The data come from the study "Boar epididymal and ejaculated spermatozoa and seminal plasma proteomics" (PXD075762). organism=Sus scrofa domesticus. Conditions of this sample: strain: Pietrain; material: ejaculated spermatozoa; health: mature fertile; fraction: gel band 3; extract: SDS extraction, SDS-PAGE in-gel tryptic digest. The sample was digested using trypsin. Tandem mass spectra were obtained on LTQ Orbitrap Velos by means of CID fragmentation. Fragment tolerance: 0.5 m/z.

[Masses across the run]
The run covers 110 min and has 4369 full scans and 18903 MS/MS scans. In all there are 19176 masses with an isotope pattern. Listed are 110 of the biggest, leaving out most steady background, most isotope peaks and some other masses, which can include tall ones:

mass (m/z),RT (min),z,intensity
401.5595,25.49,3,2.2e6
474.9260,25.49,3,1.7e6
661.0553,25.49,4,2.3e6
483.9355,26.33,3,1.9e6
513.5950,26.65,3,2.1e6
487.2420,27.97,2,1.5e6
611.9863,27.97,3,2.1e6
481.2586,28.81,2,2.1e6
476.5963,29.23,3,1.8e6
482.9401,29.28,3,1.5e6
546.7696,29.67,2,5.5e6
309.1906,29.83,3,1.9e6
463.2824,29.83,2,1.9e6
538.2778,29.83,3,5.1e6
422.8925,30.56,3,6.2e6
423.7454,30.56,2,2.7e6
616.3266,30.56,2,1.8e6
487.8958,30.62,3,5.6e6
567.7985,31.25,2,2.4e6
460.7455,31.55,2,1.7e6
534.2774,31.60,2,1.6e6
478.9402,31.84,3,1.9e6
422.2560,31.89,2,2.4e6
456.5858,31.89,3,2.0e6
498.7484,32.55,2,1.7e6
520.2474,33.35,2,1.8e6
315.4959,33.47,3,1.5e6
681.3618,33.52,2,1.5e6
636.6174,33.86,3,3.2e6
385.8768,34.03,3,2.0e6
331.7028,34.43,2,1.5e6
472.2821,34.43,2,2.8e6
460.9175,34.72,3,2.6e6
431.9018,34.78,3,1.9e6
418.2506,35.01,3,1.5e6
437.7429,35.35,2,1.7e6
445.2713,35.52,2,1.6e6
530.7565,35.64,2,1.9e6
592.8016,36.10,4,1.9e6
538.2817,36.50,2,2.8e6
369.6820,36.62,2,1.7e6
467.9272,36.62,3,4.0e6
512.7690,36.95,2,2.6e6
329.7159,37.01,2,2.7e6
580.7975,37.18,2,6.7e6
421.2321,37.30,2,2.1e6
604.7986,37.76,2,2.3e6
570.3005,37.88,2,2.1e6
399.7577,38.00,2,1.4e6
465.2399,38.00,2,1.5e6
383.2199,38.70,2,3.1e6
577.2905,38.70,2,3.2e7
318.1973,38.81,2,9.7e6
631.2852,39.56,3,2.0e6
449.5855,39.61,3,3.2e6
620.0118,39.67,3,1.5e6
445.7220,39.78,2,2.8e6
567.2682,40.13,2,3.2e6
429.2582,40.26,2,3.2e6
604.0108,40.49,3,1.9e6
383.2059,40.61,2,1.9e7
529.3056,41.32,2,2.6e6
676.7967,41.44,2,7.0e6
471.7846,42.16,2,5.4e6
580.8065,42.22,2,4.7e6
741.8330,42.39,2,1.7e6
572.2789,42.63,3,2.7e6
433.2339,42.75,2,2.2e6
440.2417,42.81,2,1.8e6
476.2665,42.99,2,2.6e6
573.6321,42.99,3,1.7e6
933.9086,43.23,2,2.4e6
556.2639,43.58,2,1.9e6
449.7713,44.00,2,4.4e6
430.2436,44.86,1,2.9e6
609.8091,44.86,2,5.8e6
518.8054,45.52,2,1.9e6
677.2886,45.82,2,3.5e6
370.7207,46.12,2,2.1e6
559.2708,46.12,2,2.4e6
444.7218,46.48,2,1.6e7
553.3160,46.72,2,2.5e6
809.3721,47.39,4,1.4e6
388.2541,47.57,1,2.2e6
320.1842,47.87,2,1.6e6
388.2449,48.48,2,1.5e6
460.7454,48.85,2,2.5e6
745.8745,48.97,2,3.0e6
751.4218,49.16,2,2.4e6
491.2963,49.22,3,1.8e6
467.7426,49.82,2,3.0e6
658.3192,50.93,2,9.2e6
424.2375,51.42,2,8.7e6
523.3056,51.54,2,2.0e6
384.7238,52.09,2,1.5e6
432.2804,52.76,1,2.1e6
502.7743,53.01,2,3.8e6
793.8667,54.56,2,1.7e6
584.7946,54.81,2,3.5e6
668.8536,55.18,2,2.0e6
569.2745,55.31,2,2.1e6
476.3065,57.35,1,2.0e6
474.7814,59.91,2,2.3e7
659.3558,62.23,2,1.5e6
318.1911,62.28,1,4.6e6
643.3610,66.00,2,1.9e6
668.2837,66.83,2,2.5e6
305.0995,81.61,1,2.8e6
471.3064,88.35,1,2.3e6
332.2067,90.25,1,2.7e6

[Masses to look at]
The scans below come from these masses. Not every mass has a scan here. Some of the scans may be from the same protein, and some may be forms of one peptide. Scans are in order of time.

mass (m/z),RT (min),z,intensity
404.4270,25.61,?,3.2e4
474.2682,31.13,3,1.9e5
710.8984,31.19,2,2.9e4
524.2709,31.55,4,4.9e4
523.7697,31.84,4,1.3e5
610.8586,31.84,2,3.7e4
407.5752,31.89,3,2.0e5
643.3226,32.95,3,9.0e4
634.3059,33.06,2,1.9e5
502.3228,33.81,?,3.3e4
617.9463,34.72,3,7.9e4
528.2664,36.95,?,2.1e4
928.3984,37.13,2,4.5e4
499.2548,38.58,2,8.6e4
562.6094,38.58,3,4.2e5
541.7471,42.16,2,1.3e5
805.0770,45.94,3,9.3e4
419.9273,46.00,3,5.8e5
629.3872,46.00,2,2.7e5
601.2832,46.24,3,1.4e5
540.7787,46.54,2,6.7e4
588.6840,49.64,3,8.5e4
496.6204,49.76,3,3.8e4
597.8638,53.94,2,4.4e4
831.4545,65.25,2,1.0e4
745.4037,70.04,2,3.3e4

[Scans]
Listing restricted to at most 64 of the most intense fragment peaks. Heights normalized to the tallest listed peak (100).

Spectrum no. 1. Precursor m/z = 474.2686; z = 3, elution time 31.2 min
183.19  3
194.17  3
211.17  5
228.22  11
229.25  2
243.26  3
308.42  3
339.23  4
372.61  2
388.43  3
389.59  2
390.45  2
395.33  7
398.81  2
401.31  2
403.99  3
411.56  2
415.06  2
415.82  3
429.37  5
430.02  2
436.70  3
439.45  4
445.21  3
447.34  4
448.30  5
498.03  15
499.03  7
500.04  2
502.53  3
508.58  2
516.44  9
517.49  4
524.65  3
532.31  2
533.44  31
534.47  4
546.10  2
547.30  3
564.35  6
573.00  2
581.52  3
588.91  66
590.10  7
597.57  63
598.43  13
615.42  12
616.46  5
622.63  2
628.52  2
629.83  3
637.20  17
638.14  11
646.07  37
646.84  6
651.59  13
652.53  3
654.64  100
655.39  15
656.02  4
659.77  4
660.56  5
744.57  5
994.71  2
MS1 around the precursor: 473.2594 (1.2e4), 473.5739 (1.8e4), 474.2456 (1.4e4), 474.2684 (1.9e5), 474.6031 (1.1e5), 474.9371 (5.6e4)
Fragment annotation:
| m/z | ion |
|---|---|
| 211.17 | b2-NH3 |
| 228.22 | b2 |
| 243.26 | y2-NH3 |
| 388.43 | y3 |
| 429.37 | y7++ |
| 498.03 | y8++ |
| 516.44 | y4 |
| 533.44 | y9++ |
| 547.30 | b5-NH3 |
| 564.35 | b5 |
| 581.52 | b10++ |
| 597.57 | y10++ |
| 615.42 | y5 |
| 616.46 | y5 iso1 |
| 654.64 | y11++ |
| 744.57 | y6 |
| 994.71 | y8 |
Rank 1: LNQAHIEVQQLK
Match probability: 99%
From: Outer dense fiber protein 2 (ODF2, A0A5G2QQD3)

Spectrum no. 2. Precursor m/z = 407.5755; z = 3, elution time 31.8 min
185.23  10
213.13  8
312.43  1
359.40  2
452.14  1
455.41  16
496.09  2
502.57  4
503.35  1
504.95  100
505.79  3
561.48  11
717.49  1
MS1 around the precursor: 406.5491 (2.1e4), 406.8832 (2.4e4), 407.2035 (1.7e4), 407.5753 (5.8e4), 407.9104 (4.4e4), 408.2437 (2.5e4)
Fragment annotation:
| m/z | ion |
|---|---|
| 185.23 | a2 |
| 213.13 | b2 |
| 455.41 | y7++ |
| 504.95 | y8++ |
| 561.48 | y9++ |
Rank 1: VLVIQNEHIR
Match probability: 90%
From: Alpha-mannosidase (A0A8D1D5X4)

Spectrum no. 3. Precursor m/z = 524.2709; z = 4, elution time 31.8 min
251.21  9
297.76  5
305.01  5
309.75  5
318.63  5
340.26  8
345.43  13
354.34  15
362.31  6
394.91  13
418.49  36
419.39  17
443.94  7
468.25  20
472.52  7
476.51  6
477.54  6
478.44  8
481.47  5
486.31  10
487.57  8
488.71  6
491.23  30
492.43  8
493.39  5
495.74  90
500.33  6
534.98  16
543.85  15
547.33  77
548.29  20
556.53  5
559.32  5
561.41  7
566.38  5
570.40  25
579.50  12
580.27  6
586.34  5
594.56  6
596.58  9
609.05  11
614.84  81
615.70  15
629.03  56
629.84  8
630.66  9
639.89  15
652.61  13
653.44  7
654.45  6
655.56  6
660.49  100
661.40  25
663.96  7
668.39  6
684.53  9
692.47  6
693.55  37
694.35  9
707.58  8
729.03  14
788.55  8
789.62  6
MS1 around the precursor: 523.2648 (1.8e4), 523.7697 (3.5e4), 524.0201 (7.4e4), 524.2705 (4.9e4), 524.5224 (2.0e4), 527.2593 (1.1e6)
Fragment annotation:
| m/z | ion |
|---|---|
| 251.21 | b2 |
| 354.34 | b6++ |
| 394.91 | y6++ |
| 418.49 | y3 |
| 500.33 | b8++ |
| 534.98 | b9-H2O++ |
| 543.85 | b9++ |
| 547.33 | y4 |
| 548.29 | y4 iso1 |
| 570.40 | b10-H2O++ |
| 579.50 | b10++ |
| 614.84 | y15+++ |
| 629.03 | y10++ |
| 660.49 | y5 |
| 661.40 | y5 iso1 |
| 693.55 | y11++ |
| 707.58 | b6 |
| 729.03 | y12++ |
| 788.55 | y6 |
Rank 1: LHRQTAEYSAFKLENER as its M+2 isotope
Match probability: 98%
From: Outer dense fiber protein 2 (ODF2, A0A5G2QQD3)

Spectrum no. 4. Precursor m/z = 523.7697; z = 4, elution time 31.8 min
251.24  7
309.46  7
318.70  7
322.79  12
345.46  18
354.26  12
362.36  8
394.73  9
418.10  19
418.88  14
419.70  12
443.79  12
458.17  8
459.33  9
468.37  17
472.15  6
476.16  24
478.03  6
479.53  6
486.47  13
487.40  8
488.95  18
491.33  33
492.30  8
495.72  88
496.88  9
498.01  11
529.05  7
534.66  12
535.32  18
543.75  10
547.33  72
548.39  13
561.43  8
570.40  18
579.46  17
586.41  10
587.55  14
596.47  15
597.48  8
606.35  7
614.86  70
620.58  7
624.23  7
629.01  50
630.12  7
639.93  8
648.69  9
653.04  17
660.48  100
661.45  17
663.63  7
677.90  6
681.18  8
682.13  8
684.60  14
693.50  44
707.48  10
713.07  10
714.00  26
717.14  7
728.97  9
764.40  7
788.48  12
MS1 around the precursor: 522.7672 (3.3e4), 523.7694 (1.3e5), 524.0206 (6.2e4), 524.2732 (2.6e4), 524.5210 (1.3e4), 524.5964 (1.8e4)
Fragment annotation:
| m/z | ion |
|---|---|
| 251.24 | b2 |
| 318.70 | b5++ |
| 354.26 | b6++ |
| 418.10 | y3 |
| 491.33 | b8-H2O++ |
| 535.32 | b4 |
| 543.75 | b9++ |
| 547.33 | y4 |
| 548.39 | y4 iso1 |
| 579.46 | b10++ |
| 614.86 | y15+++ |
| 629.01 | y10++ |
| 653.04 | b11++ |
| 660.48 | y5 |
| 661.45 | y5 iso1 |
| 693.50 | y11++ |
| 707.48 | b6 |
| 717.14 | b12++ |
| 728.97 | y12++ |
| 788.48 | y6 |
Rank 1: LHRQTAEYSAFKLENER
Match probability: 99%
From: Outer dense fiber protein 2 (ODF2, A0A5G2QQD3)

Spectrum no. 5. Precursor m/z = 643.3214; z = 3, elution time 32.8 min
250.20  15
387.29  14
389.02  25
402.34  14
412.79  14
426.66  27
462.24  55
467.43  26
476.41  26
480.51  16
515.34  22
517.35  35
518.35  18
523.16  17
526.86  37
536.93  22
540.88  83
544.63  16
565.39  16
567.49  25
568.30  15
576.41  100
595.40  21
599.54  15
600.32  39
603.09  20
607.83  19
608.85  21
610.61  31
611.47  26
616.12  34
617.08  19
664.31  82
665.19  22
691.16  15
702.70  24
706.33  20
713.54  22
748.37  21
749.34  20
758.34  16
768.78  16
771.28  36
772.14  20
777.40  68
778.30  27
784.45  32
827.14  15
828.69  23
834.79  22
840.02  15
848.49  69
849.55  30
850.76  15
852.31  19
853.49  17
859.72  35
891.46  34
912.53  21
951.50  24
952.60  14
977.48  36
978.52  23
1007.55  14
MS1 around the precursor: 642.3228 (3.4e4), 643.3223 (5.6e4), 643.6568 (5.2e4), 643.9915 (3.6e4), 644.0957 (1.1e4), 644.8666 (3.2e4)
Fragment annotation:
| m/z | ion |
|---|---|
| 387.29 | b4 |
| 426.66 | b8++ |
| 476.41 | b9++ |
| 517.35 | y4 |
| 540.88 | b10++ |
| 576.41 | b11++ |
| 664.31 | y5 |
| 665.19 | y5 iso1 |
| 706.33 | b13++ or b7-NH3 |
| 771.28 | y13++ or b14++ |
| 777.40 | y6 |
| 778.30 | y6 iso1 |
| 834.79 | b15++ |
| 848.49 | y7 |
| 849.55 | y7 iso1 |
| 852.31 | b8 |
| 891.46 | b16++ |
| 951.50 | b9 |
| 952.60 | b9 iso1 |
| 977.48 | y8 |
| 978.52 | y8 iso1 |
Rank 1: SGNQHKAEVEAIM(ox)EQLK
Match probability: 99%
From: Outer dense fiber protein 2 (ODF2, A0A5G2QQD3)

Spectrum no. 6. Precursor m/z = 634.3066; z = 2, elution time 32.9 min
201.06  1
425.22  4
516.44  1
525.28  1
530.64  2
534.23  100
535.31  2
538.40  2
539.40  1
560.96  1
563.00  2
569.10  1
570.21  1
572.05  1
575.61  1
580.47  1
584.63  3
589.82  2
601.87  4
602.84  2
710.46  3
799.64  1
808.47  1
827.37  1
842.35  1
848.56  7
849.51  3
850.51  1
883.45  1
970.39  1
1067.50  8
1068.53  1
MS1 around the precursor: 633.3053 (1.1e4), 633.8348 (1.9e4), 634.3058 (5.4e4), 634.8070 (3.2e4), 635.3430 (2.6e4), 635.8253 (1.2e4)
Fragment annotation:
| m/z | ion |
|---|---|
| 534.23 | y9++ |
| 584.63 | y10++ |
| 1067.50 | y9 |
| 1068.53 | y9 iso1 |
Rank 1: VTPSSDEYELK
Match probability: 85%

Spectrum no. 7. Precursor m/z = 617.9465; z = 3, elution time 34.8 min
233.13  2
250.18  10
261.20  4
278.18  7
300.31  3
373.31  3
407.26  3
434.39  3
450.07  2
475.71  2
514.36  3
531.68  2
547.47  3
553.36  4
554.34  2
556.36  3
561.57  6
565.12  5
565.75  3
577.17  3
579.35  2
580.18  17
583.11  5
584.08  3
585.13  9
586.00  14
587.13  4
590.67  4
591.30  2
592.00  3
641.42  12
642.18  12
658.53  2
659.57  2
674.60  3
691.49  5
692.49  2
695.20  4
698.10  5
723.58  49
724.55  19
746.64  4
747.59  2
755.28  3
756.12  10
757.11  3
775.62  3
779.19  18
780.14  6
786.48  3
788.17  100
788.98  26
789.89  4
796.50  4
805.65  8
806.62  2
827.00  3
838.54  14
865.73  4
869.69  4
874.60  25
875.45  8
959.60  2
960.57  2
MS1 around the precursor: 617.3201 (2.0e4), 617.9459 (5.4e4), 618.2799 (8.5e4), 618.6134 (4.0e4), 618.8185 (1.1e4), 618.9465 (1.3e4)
Fragment annotation:
| m/z | ion |
|---|---|
| 250.18 | a2 |
| 278.18 | b2 |
| 407.26 | b3 |
| 580.18 | y14+++ |
| 723.58 | y12++ |
| 788.17 | y13++ |
Rank 1: NYEGM(ox)IDNYKSQVM(ox)K
Match probability: 99%
From: Outer dense fiber protein 2 (ODF2, A0A5G2QQD3)

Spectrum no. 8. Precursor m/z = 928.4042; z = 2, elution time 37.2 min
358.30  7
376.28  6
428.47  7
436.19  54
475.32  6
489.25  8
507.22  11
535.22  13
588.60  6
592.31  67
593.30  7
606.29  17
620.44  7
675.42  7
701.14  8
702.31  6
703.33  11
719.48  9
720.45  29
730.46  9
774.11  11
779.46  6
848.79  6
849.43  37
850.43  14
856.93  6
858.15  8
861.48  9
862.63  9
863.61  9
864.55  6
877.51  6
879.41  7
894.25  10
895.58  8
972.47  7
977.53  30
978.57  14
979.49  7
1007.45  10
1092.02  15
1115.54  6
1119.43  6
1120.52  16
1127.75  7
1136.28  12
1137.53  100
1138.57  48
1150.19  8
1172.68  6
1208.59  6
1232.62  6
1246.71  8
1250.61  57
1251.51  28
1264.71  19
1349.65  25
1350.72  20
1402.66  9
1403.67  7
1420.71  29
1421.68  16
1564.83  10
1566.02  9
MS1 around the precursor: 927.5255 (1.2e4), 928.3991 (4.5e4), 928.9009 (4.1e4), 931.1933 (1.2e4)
Fragment annotation:
| m/z | ion |
|---|---|
| 436.19 | y3 |
| 489.25 | b4-H2O |
| 507.22 | b4 |
| 535.22 | y4 |
| 592.31 | y5 |
| 593.30 | y5 iso1 |
| 606.29 | b5 |
| 675.42 | y11++ |
| 703.33 | y6-NH3 |
| 719.48 | b6 |
| 720.45 | y6 |
| 730.46 | y12-H2O++ |
| 774.11 | y13-H2O++ |
| 849.43 | y7 |
| 850.43 | y7 iso1 |
| 861.48 | b7-H2O |
| 879.41 | b7 |
| 977.53 | y8 |
| 978.57 | y8 iso1 |
| 1007.45 | b8 |
| 1120.52 | y9-NH3 |
| 1137.53 | y9 |
| 1138.57 | y9 iso1 |
| 1232.62 | y10-H2O |
| 1250.61 | y10 |
| 1251.51 | y10 iso1 |
| 1349.65 | y11 |
| 1350.72 | y11 iso1 |
| 1402.66 | b12-H2O |
| 1420.71 | b12 |
| 1421.68 | b12 iso1 |
| 1564.83 | y13 |
| 1566.02 | y13 iso1 |
Rank 1: MC(cam)SQVLC(cam)QEQGVC(cam)TR
Match probability: 90%
From: Hyaluronidase (SPAM1, A0A8D0XRK2)

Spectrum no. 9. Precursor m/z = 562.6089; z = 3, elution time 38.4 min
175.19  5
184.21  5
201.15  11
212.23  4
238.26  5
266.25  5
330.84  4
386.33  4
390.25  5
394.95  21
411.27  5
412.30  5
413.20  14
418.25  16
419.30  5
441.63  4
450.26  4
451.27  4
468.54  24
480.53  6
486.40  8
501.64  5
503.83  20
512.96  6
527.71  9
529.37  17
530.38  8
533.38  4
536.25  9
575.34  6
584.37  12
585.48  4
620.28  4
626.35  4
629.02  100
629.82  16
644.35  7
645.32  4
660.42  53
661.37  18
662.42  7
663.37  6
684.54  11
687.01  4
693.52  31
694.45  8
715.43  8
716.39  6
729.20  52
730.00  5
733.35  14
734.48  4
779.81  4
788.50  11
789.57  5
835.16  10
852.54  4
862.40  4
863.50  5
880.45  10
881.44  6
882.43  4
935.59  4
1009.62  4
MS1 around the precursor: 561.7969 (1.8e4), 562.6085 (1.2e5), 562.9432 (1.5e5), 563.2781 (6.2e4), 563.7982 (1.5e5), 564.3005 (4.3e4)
Relative to scan 4, this peptide measures about 406.24 Da lighter. Shared peaks include that scan's y3, y5, y6, y10++, y11++ and y12++.
Fragment annotation:
| m/z | ion |
|---|---|
| 175.19 | y1 |
| 212.23 | b2-H2O |
| 394.95 | y6++ |
| 412.30 | b4-H2O |
| 413.20 | b4-NH3 |
| 418.25 | y3 |
| 419.30 | y3 iso1 |
| 468.54 | y7++ |
| 503.83 | y8++ |
| 529.37 | y4-H2O |
| 575.34 | b5-H2O |
| 629.02 | y10++ |
| 660.42 | y5 |
| 661.37 | y5 iso1 |
| 684.54 | y11-H2O++ |
| 693.52 | y11++ |
| 729.20 | y12++ |
| 733.35 | b7-H2O |
| 734.48 | b7-H2O iso1 |
| 788.50 | y6 |
| 789.57 | y6 iso1 |
| 880.45 | b8-H2O |
| 935.59 | y7 |
Rank 1: QTAEYSAFKLENER
Match probability: 99%
From: Outer dense fiber protein 2 (ODF2, A0A5G2QQD3)

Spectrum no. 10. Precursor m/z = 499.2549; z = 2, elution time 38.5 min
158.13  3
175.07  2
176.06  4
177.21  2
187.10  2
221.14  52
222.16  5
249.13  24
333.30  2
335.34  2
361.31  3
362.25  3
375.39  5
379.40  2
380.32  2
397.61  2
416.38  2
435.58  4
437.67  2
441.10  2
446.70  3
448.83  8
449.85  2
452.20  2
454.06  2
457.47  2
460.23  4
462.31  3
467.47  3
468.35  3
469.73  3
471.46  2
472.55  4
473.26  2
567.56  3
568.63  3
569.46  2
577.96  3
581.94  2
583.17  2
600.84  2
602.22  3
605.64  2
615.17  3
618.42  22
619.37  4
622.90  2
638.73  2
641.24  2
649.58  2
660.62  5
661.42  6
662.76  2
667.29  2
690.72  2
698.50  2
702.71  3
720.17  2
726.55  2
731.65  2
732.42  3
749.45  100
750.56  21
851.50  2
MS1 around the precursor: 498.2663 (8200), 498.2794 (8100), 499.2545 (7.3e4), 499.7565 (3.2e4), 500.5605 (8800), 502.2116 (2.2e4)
Fragment annotation:
| m/z | ion |
|---|---|
| 221.14 | a2 |
| 249.13 | b2 |
| 361.31 | y3 |
| 618.42 | y5 |
| 732.42 | y6-NH3 |
| 749.45 | y6 |
| 750.56 | y6 iso1 |
| 851.50 | b7 |
Rank 1: TFMQETLK
Match probability: 99%
From: Hyaluronidase (SPAM1, A0A8D0XRK2)

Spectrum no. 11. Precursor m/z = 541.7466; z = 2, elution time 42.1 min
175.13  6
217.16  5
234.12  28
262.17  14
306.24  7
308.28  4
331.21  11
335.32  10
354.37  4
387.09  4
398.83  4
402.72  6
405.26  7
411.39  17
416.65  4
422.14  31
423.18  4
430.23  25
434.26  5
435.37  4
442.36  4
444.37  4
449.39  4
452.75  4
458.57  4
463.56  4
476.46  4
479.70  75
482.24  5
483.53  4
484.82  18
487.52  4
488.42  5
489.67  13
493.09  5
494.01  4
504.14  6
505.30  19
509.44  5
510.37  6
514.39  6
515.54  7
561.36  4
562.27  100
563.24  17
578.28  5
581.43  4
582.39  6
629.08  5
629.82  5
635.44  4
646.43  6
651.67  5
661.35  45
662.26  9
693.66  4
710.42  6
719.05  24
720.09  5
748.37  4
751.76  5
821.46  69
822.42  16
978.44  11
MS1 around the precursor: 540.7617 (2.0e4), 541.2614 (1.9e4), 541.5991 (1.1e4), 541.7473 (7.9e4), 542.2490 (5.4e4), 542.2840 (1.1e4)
Fragment annotation:
| m/z | ion |
|---|---|
| 175.13 | y1 |
| 234.12 | a2 |
| 262.17 | b2 |
| 331.21 | y6++ |
| 335.32 | y2 |
| 405.26 | b3-NH3 |
| 411.39 | y7++ |
| 422.14 | b3 |
| 423.18 | b3 iso1 |
| 430.23 | y3-H2O |
| 484.82 | y8++ |
| 504.14 | b4-NH3 |
| 505.30 | y4 |
| 562.27 | y5 |
| 563.24 | y5 iso1 |
| 578.28 | b5 |
| 635.44 | b6 |
| 661.35 | y6 |
| 662.26 | y6 iso1 |
| 748.37 | b7 |
| 821.46 | y7 |
| 822.42 | y7 iso1 |
Rank 1: NFC(cam)VGGLC(cam)R
Match probability: 99%
From: Disintegrin and metalloproteinase domain-containing protein 1a-like (A0A8D0SJK8)

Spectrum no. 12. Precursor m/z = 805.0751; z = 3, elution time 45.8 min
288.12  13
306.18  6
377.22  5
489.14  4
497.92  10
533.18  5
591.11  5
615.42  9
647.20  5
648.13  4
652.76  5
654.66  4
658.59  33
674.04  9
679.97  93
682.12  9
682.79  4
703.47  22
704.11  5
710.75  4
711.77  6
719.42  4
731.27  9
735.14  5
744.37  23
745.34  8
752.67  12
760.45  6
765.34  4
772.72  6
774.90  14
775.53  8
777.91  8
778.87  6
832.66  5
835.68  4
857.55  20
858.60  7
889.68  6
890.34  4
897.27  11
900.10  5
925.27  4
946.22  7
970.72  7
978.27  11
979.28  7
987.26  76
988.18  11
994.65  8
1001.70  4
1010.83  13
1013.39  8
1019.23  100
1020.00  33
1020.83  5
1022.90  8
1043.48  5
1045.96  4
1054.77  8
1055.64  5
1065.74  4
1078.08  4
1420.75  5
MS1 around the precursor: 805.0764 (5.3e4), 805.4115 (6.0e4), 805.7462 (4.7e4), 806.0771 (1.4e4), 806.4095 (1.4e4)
Against scan 1, this peptide measures about 992.42 Da heavier. Shared peaks include scan 1's y5, y6, y8 and y11++.
Fragment annotation:
| m/z | ion |
|---|---|
| 288.12 | b3-H2O |
| 306.18 | b3 |
| 377.22 | b4 |
| 615.42 | y5 |
| 654.66 | y11++ |
| 679.97 | y17+++ |
| 703.47 | y18+++ |
| 744.37 | y6 |
| 745.34 | y6 iso1 |
| 752.67 | y19+++ |
| 774.90 | y13++ |
| 832.66 | y14++ |
| 835.68 | b15++ |
| 857.55 | y7 |
| 858.60 | y7 iso1 |
| 897.27 | y15++ |
| 900.10 | b16++ |
| 970.72 | y16++ |
| 994.65 | y8 |
| 1019.23 | y17++ |
| 1054.77 | y18++ |
| 1065.74 | y9 |
| 1420.75 | y12 |
Rank 1: ASFAPM(ox)EDKLNQAHIEVQQLK
Match probability: 99%
From: Outer dense fiber protein 2 (ODF2, A0A5G2QQD3)

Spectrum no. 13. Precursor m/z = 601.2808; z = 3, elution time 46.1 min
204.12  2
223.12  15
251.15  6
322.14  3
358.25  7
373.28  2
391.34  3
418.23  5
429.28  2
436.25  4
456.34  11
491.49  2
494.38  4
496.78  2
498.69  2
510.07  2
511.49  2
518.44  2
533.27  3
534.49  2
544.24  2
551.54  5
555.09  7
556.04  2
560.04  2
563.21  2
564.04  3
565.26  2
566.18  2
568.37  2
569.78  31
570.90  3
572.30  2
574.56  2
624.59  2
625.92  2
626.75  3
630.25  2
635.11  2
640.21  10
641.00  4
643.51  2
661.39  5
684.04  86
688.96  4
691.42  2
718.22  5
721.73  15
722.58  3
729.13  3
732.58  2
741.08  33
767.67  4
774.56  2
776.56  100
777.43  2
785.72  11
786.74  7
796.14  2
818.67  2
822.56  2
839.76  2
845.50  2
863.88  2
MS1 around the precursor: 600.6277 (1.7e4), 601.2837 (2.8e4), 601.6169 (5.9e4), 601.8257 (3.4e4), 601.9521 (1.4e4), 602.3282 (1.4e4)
Fragment annotation:
| m/z | ion |
|---|---|
| 223.12 | a2 |
| 251.15 | b2 |
| 322.14 | b3 |
| 436.25 | b4 |
| 456.34 | y4-NH3 or y11+++ |
| 533.27 | b5 |
| 684.04 | y11++ |
| 741.08 | y12++ |
| 776.56 | y13++ |
| 785.72 | b13++ |
Rank 1: SYANPC(cam)IFC(cam)SEKLGR
Match probability: 40%
Also possible: SYANPC(cam)IFC(cam)SEKGLR - 5%
The evidence is split between these peptides.
From: Sperm-associated acrosin inhibitor (P26461), if the peptide is right

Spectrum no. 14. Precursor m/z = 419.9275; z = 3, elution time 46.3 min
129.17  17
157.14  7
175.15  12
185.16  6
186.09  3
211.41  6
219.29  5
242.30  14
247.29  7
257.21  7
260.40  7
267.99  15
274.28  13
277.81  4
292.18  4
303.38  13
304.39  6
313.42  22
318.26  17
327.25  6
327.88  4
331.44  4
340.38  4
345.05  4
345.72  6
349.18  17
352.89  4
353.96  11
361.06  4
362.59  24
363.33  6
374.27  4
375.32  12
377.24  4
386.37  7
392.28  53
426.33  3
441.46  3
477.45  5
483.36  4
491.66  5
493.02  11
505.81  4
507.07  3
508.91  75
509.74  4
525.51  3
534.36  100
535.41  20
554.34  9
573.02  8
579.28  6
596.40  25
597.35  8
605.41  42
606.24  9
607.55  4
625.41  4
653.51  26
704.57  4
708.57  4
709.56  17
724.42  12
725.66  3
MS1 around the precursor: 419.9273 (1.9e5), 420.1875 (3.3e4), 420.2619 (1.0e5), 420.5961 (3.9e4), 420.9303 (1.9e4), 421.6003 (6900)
Fragment annotation:
| m/z | ion |
|---|---|
| 157.14 | y1-H2O |
| 175.15 | y1 |
| 242.30 | b2 |
| 257.21 | y2-NH3 |
| 267.99 | y4++ |
| 274.28 | y2 |
| 277.81 | b5++ |
| 303.38 | y5++ |
| 318.26 | b6-H2O++ |
| 327.25 | b6++ |
| 352.89 | y6++ |
| 353.96 | b7-H2O++ |
| 426.33 | b4 |
| 493.02 | b9++ |
| 508.91 | y9++ |
| 534.36 | y4 |
| 535.41 | y4 iso1 |
| 554.34 | b5 |
| 573.02 | y10++ |
| 605.41 | y5 |
| 606.24 | y5 iso1 |
| 653.51 | b6 |
| 724.42 | b7 |
Rank 1: LKPSQVALFVR
Match probability: 99%
From: Hyaluronidase (SPAM1, A0A8D0XRK2)

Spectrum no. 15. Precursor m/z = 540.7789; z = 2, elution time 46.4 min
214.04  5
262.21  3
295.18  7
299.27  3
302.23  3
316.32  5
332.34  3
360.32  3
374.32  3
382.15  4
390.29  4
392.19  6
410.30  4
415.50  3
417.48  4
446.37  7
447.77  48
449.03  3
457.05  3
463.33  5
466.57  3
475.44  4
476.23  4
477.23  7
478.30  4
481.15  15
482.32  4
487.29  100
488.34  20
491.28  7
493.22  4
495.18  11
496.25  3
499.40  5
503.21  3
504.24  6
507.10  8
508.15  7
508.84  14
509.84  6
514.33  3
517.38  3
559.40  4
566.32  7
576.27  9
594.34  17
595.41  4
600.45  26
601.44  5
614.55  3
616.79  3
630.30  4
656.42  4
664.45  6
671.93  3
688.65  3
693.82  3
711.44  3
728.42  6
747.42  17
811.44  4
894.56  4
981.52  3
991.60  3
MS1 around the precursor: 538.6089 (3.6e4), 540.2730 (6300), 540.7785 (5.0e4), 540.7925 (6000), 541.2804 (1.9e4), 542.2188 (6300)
Fragment annotation:
| m/z | ion |
|---|---|
| 390.29 | y3 |
| 447.77 | y7++ |
| 481.15 | b4 |
| 482.32 | b4 iso1 |
| 487.29 | y4 |
| 488.34 | y4 iso1 |
| 566.32 | a5 |
| 576.27 | b5-H2O |
| 594.34 | b5 |
| 595.41 | b5 iso1 |
| 600.45 | y5 |
| 601.44 | y5 iso1 |
| 747.42 | y6 |
| 894.56 | y7 |
| 981.52 | y8 |
Rank 1: VSFM(ox)IPTNR
Match probability: 99%
From: Heat shock 70 kDa protein 4L (HSPA4L, A0A8D1M2E8)

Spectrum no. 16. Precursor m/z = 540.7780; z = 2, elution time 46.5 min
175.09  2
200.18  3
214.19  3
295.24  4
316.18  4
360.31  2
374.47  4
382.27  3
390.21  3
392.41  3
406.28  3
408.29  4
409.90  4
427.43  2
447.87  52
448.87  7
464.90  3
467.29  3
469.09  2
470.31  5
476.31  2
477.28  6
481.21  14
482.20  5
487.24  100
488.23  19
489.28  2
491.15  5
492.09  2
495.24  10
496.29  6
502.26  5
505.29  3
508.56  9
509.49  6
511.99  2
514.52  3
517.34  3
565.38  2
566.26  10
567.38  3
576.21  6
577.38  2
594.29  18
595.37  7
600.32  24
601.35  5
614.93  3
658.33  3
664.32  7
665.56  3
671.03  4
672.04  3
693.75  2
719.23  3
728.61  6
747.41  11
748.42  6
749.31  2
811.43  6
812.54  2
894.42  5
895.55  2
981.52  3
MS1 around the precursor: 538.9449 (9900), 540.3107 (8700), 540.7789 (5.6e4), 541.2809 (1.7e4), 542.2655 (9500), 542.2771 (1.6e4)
The same precursor as scan 15 and at about the same time. The peaks in common include scan 15's b5, y3, y4, y5, y6, y7, y7++ and y8.
Fragment annotation:
| m/z | ion |
|---|---|
| 175.09 | y1 |
| 316.18 | b3-H2O |
| 390.21 | y3 |
| 447.87 | y7++ |
| 470.31 | y4-NH3 |
| 481.21 | b4 |
| 482.20 | b4 iso1 |
| 487.24 | y4 |
| 488.23 | y4 iso1 |
| 566.26 | a5 |
| 576.21 | b5-H2O |
| 577.38 | b5-H2O iso1 |
| 594.29 | b5 |
| 595.37 | b5 iso1 |
| 600.32 | y5 |
| 601.35 | y5 iso1 |
| 747.41 | y6 |
| 748.42 | y6 iso1 |
| 894.42 | y7 |
| 895.55 | y7 iso1 |
| 981.52 | y8 |
Rank 1: VSFM(ox)IPTNR
Match probability: 99%
From: Heat shock 70 kDa protein 4L (HSPA4L, A0A8D1M2E8)

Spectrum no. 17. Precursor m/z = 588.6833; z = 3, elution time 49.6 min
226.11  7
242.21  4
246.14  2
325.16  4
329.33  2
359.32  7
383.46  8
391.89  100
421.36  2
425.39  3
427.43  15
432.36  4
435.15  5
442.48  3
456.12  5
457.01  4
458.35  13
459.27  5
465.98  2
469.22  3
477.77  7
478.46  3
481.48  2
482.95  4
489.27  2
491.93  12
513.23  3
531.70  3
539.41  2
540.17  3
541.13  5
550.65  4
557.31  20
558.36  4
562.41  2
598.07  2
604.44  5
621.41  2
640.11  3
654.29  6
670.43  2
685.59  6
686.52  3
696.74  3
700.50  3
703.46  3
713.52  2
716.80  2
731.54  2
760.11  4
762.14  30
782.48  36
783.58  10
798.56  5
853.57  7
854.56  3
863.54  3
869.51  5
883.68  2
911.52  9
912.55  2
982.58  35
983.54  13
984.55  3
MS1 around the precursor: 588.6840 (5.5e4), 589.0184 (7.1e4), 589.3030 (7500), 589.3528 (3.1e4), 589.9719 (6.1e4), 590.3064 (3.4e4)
Fragment annotation:
| m/z | ion |
|---|---|
| 242.21 | b2 |
| 246.14 | y2 |
| 359.32 | y3 |
| 391.89 | y7++ |
| 427.43 | y8++ |
| 458.35 | y4 |
| 459.27 | y4 iso1 |
| 491.93 | b9++ |
| 539.41 | y5-H2O |
| 557.31 | y5 |
| 558.36 | y5 iso1 |
| 598.07 | y11++ |
| 604.44 | b11++ |
| 703.46 | b13++ |
| 760.11 | b14++ |
| 762.14 | y14++ |
| 782.48 | y7 |
| 783.58 | y7 iso1 |
| 798.56 | b7 |
| 853.57 | y8 |
| 854.56 | y8 iso1 |
| 911.52 | b8 |
| 912.55 | b8 iso1 |
| 982.58 | b9 |
| 983.54 | b9 iso1 |
Rank 1: LQAEKEVLAPQVVLAR
Match probability: 99%
From: Alpha-mannosidase (A0A8D1D5X4)

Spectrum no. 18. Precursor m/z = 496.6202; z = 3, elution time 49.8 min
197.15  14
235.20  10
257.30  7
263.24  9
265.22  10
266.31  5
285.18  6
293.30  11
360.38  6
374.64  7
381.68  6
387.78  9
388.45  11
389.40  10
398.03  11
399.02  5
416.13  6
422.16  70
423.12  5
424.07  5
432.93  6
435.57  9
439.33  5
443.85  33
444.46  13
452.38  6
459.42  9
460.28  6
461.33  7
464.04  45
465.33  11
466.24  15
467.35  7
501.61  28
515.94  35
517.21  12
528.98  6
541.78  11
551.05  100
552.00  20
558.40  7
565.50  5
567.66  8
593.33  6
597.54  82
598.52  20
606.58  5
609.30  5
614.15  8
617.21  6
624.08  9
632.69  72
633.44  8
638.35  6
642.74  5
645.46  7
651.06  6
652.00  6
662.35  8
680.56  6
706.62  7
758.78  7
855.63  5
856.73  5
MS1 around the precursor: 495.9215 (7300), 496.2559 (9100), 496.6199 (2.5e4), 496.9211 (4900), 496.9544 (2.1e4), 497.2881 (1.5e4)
Fragment annotation:
| m/z | ion |
|---|---|
| 197.15 | a2 |
| 257.30 | y2-H2O |
| 360.38 | a3 |
| 388.45 | y3 |
| 422.16 | y10+++ or b7++ |
| 443.85 | y7++ |
| 459.42 | a4 |
| 501.61 | y8++ |
| 517.21 | y4 |
| 551.05 | y9++ or b9++ |
| 632.69 | y10++ |
| 645.46 | y5 |
Rank 1: (pyro)-QIYVDKLQELKK
Match probability: 99%
From: Heat shock 70 kDa protein 4L (HSPA4L, A0A8D1M2E8)

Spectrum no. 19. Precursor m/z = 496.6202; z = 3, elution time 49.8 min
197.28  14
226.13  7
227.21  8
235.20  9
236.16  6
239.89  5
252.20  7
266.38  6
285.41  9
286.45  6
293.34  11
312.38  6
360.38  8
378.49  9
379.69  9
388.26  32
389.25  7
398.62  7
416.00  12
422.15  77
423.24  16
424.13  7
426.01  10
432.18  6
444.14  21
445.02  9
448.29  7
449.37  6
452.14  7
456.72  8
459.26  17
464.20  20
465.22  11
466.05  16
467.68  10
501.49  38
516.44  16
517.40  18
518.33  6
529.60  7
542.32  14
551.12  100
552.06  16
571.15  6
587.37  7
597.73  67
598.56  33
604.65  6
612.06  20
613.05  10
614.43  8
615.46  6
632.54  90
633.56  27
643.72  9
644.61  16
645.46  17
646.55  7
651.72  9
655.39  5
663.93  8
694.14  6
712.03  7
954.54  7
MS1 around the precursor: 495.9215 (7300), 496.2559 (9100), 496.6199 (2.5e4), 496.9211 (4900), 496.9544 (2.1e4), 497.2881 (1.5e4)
Same precursor as scan 18 and at about the same time. Recurring here: scan 18's y4, y5, y7++, y8++ and y10++.
Fragment annotation:
| m/z | ion |
|---|---|
| 197.28 | a2 |
| 360.38 | a3 |
| 379.69 | y6++ |
| 388.26 | y3 or b3 |
| 422.15 | b7++ or y10+++ |
| 444.14 | y7++ |
| 459.26 | a4 |
| 501.49 | y8++ |
| 517.40 | y4 |
| 518.33 | y4 iso1 |
| 551.12 | y9++ or b9++ |
| 632.54 | y10++ |
| 645.46 | y5 |
| 646.55 | y5 iso1 |
| 954.54 | b8-NH3 |
Rank 1: (pyro)-QIYVDKLQELKK
Match probability: 99%
From: Heat shock 70 kDa protein 4L (HSPA4L, A0A8D1M2E8)

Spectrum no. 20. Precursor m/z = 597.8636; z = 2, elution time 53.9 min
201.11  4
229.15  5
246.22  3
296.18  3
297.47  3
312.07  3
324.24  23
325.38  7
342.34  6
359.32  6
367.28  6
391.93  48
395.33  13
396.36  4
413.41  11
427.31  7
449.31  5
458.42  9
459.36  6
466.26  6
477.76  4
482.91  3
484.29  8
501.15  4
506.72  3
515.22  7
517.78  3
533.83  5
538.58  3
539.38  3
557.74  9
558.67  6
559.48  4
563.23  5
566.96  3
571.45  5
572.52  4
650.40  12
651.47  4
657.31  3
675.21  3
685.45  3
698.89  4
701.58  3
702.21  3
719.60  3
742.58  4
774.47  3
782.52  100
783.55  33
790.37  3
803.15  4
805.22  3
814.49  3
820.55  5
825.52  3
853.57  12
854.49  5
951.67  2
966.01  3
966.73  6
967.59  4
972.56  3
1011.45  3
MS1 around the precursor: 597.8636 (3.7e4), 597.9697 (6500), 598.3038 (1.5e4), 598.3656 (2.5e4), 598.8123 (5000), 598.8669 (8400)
Relative to scan 17, this peptide measures about 569.32 Da lighter. The peaks in common include scan 17's y2, y3, y4, y5, y7, y7++ and y8. Shifted by that mass: scan 17's b9 to 413.41 (b4 here).
Fragment annotation:
| m/z | ion |
|---|---|
| 246.22 | y2 |
| 324.24 | b3-H2O |
| 359.32 | y3 |
| 391.93 | y7++ |
| 395.33 | b4-H2O |
| 396.36 | b4-H2O iso1 |
| 413.41 | b4 |
| 458.42 | y4 |
| 484.29 | y9++ |
| 557.74 | y5 |
| 685.45 | y6 |
| 719.60 | b7-H2O |
| 782.52 | y7 |
| 783.55 | y7 iso1 |
| 853.57 | y8 |
| 854.49 | y8 iso1 |
| 966.73 | y9 |
| 967.59 | y9 iso1 |
Rank 1: EVLAPQVVLAR
Match probability: 99%
From: Alpha-mannosidase (A0A8D1D5X4)

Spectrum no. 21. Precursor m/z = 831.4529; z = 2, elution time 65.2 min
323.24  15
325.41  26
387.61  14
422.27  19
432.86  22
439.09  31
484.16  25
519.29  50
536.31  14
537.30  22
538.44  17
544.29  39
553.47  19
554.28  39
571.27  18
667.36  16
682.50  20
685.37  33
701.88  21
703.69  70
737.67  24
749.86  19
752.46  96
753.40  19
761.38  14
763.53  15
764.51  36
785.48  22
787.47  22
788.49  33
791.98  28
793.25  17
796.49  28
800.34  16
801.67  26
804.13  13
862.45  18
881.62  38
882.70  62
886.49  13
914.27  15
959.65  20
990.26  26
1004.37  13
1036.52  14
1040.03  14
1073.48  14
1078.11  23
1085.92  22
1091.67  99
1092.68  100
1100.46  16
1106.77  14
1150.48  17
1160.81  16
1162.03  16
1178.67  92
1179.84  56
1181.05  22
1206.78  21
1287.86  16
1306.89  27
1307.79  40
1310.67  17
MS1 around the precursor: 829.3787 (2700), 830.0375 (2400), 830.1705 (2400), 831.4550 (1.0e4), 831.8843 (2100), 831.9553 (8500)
Fragment annotation:
| m/z | ion |
|---|---|
| 422.27 | y3-NH3 |
| 439.09 | y3 |
| 484.16 | b5 |
| 554.28 | b6-NH3 |
| 571.27 | b6 |
| 667.36 | y5-H2O |
| 685.37 | y5 |
| 763.53 | b8-H2O |
| 881.62 | y7 |
| 959.65 | b10-H2O |
| 1091.67 | y9 |
| 1178.67 | y10 |
| 1179.84 | y10 iso1 |
| 1306.89 | y11 |
Rank 1: VANAQSPLPVFVYTR
Match probability: 99%
From: Hyaluronidase (SPAM1, A0A8D0XRK2)

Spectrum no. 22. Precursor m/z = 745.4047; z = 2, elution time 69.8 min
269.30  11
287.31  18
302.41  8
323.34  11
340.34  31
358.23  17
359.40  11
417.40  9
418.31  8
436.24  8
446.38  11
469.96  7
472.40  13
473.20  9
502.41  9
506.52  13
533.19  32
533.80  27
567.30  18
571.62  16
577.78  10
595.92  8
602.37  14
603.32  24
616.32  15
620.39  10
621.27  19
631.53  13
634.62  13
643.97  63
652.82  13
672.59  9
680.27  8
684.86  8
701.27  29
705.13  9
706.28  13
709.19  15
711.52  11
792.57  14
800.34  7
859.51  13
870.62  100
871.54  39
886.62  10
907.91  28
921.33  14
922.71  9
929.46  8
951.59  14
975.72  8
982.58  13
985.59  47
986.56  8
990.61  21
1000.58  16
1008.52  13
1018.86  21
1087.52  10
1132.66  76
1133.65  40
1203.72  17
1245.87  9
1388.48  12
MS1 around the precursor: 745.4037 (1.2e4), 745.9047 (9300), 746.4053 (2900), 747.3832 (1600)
Fragment annotation:
| m/z | ion |
|---|---|
| 287.31 | b3 |
| 340.34 | b4-H2O |
| 358.23 | b4 |
| 436.24 | y8++ |
| 472.40 | y4 |
| 602.37 | b6-H2O or y11++ |
| 603.32 | b6-NH3 |
| 620.39 | b6 |
| 643.97 | y12-H2O++ |
| 672.59 | y6 |
| 800.34 | b8-H2O |
| 870.62 | y8 |
| 871.54 | y8 iso1 |
| 985.59 | y9 |
| 986.56 | y9 iso1 |
| 1000.58 | b10-H2O |
| 1132.66 | y10 |
| 1133.65 | y10 iso1 |
| 1203.72 | y11 |
Rank 1: ANTAFDPTTVLLAR
Match probability: 99%
From: Lysosomal Pro-X carboxypeptidase (PRCP, A0A8D1L2P1)

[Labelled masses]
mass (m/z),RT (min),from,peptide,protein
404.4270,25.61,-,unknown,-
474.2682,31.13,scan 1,LNQAHIEVQQLK,ODF2
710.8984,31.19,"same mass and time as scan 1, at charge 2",LNQAHIEVQQLK,ODF2
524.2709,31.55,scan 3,LHRQTAEYSAFKLENER as its M+2 isotope,ODF2
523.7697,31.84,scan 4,LHRQTAEYSAFKLENER,ODF2
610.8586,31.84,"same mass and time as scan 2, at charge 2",VLVIQNEHIR,Alpha-mannosidase (A0A8D1D5X4)
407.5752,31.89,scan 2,VLVIQNEHIR,Alpha-mannosidase (A0A8D1D5X4)
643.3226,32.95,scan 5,SGNQHKAEVEAIM(ox)EQLK,ODF2
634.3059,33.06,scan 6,VTPSSDEYELK,-
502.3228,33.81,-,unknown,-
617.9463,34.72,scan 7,NYEGM(ox)IDNYKSQVM(ox)K,ODF2
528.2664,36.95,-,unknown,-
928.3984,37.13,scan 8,MC(cam)SQVLC(cam)QEQGVC(cam)TR,SPAM1
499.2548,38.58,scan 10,TFMQETLK,SPAM1
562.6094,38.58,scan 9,QTAEYSAFKLENER,ODF2
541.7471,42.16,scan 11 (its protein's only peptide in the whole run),NFC(cam)VGGLC(cam)R,Disintegrin and metalloproteinase domain-containing protein 1a-like (A0A8D0SJK8) (rests on one peptide)
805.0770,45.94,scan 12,ASFAPM(ox)EDKLNQAHIEVQQLK,ODF2
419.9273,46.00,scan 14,LKPSQVALFVR,SPAM1
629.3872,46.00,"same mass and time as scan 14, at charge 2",LKPSQVALFVR,SPAM1
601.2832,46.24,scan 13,SYANPC(cam)IFC(cam)SEKLGR (only a guess),"Sperm-associated acrosin inhibitor (P26461), if the peptide is right"
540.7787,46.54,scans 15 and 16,VSFM(ox)IPTNR,HSPA4L
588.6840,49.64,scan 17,LQAEKEVLAPQVVLAR,Alpha-mannosidase (A0A8D1D5X4)
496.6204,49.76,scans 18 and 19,(pyro)-QIYVDKLQELKK,HSPA4L
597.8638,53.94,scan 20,EVLAPQVVLAR,Alpha-mannosidase (A0A8D1D5X4)
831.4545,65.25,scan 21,VANAQSPLPVFVYTR,SPAM1
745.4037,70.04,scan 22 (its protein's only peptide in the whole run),ANTAFDPTTVLLAR,PRCP (rests on one peptide)

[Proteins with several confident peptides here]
- Scans 1, 3, 4, 5, 7, 9 and 12: 6 peptides of Outer dense fiber protein 2 (ODF2, A0A5G2QQD3). These scans cover residues 368-384, 489-505, 508-528 and 533-547 of its 913 residues.
- Scans 2, 17 and 20: 3 peptides of Alpha-mannosidase (A0A8D1D5X4). These scans cover residues 614-623 and 868-883 of its 1020 residues.
- Scans 8, 10, 14 and 21: 4 peptides of Hyaluronidase (SPAM1, A0A8D0XRK2). These scans cover residues 198-205, 269-279, 291-305 and 375-389 of its 493 residues.
- Scans 15, 16, 18 and 19: 2 peptides of Heat shock 70 kDa protein 4L (HSPA4L, A0A8D1M2E8). These scans cover residues 52-60 and 841-852 of its 1008 residues.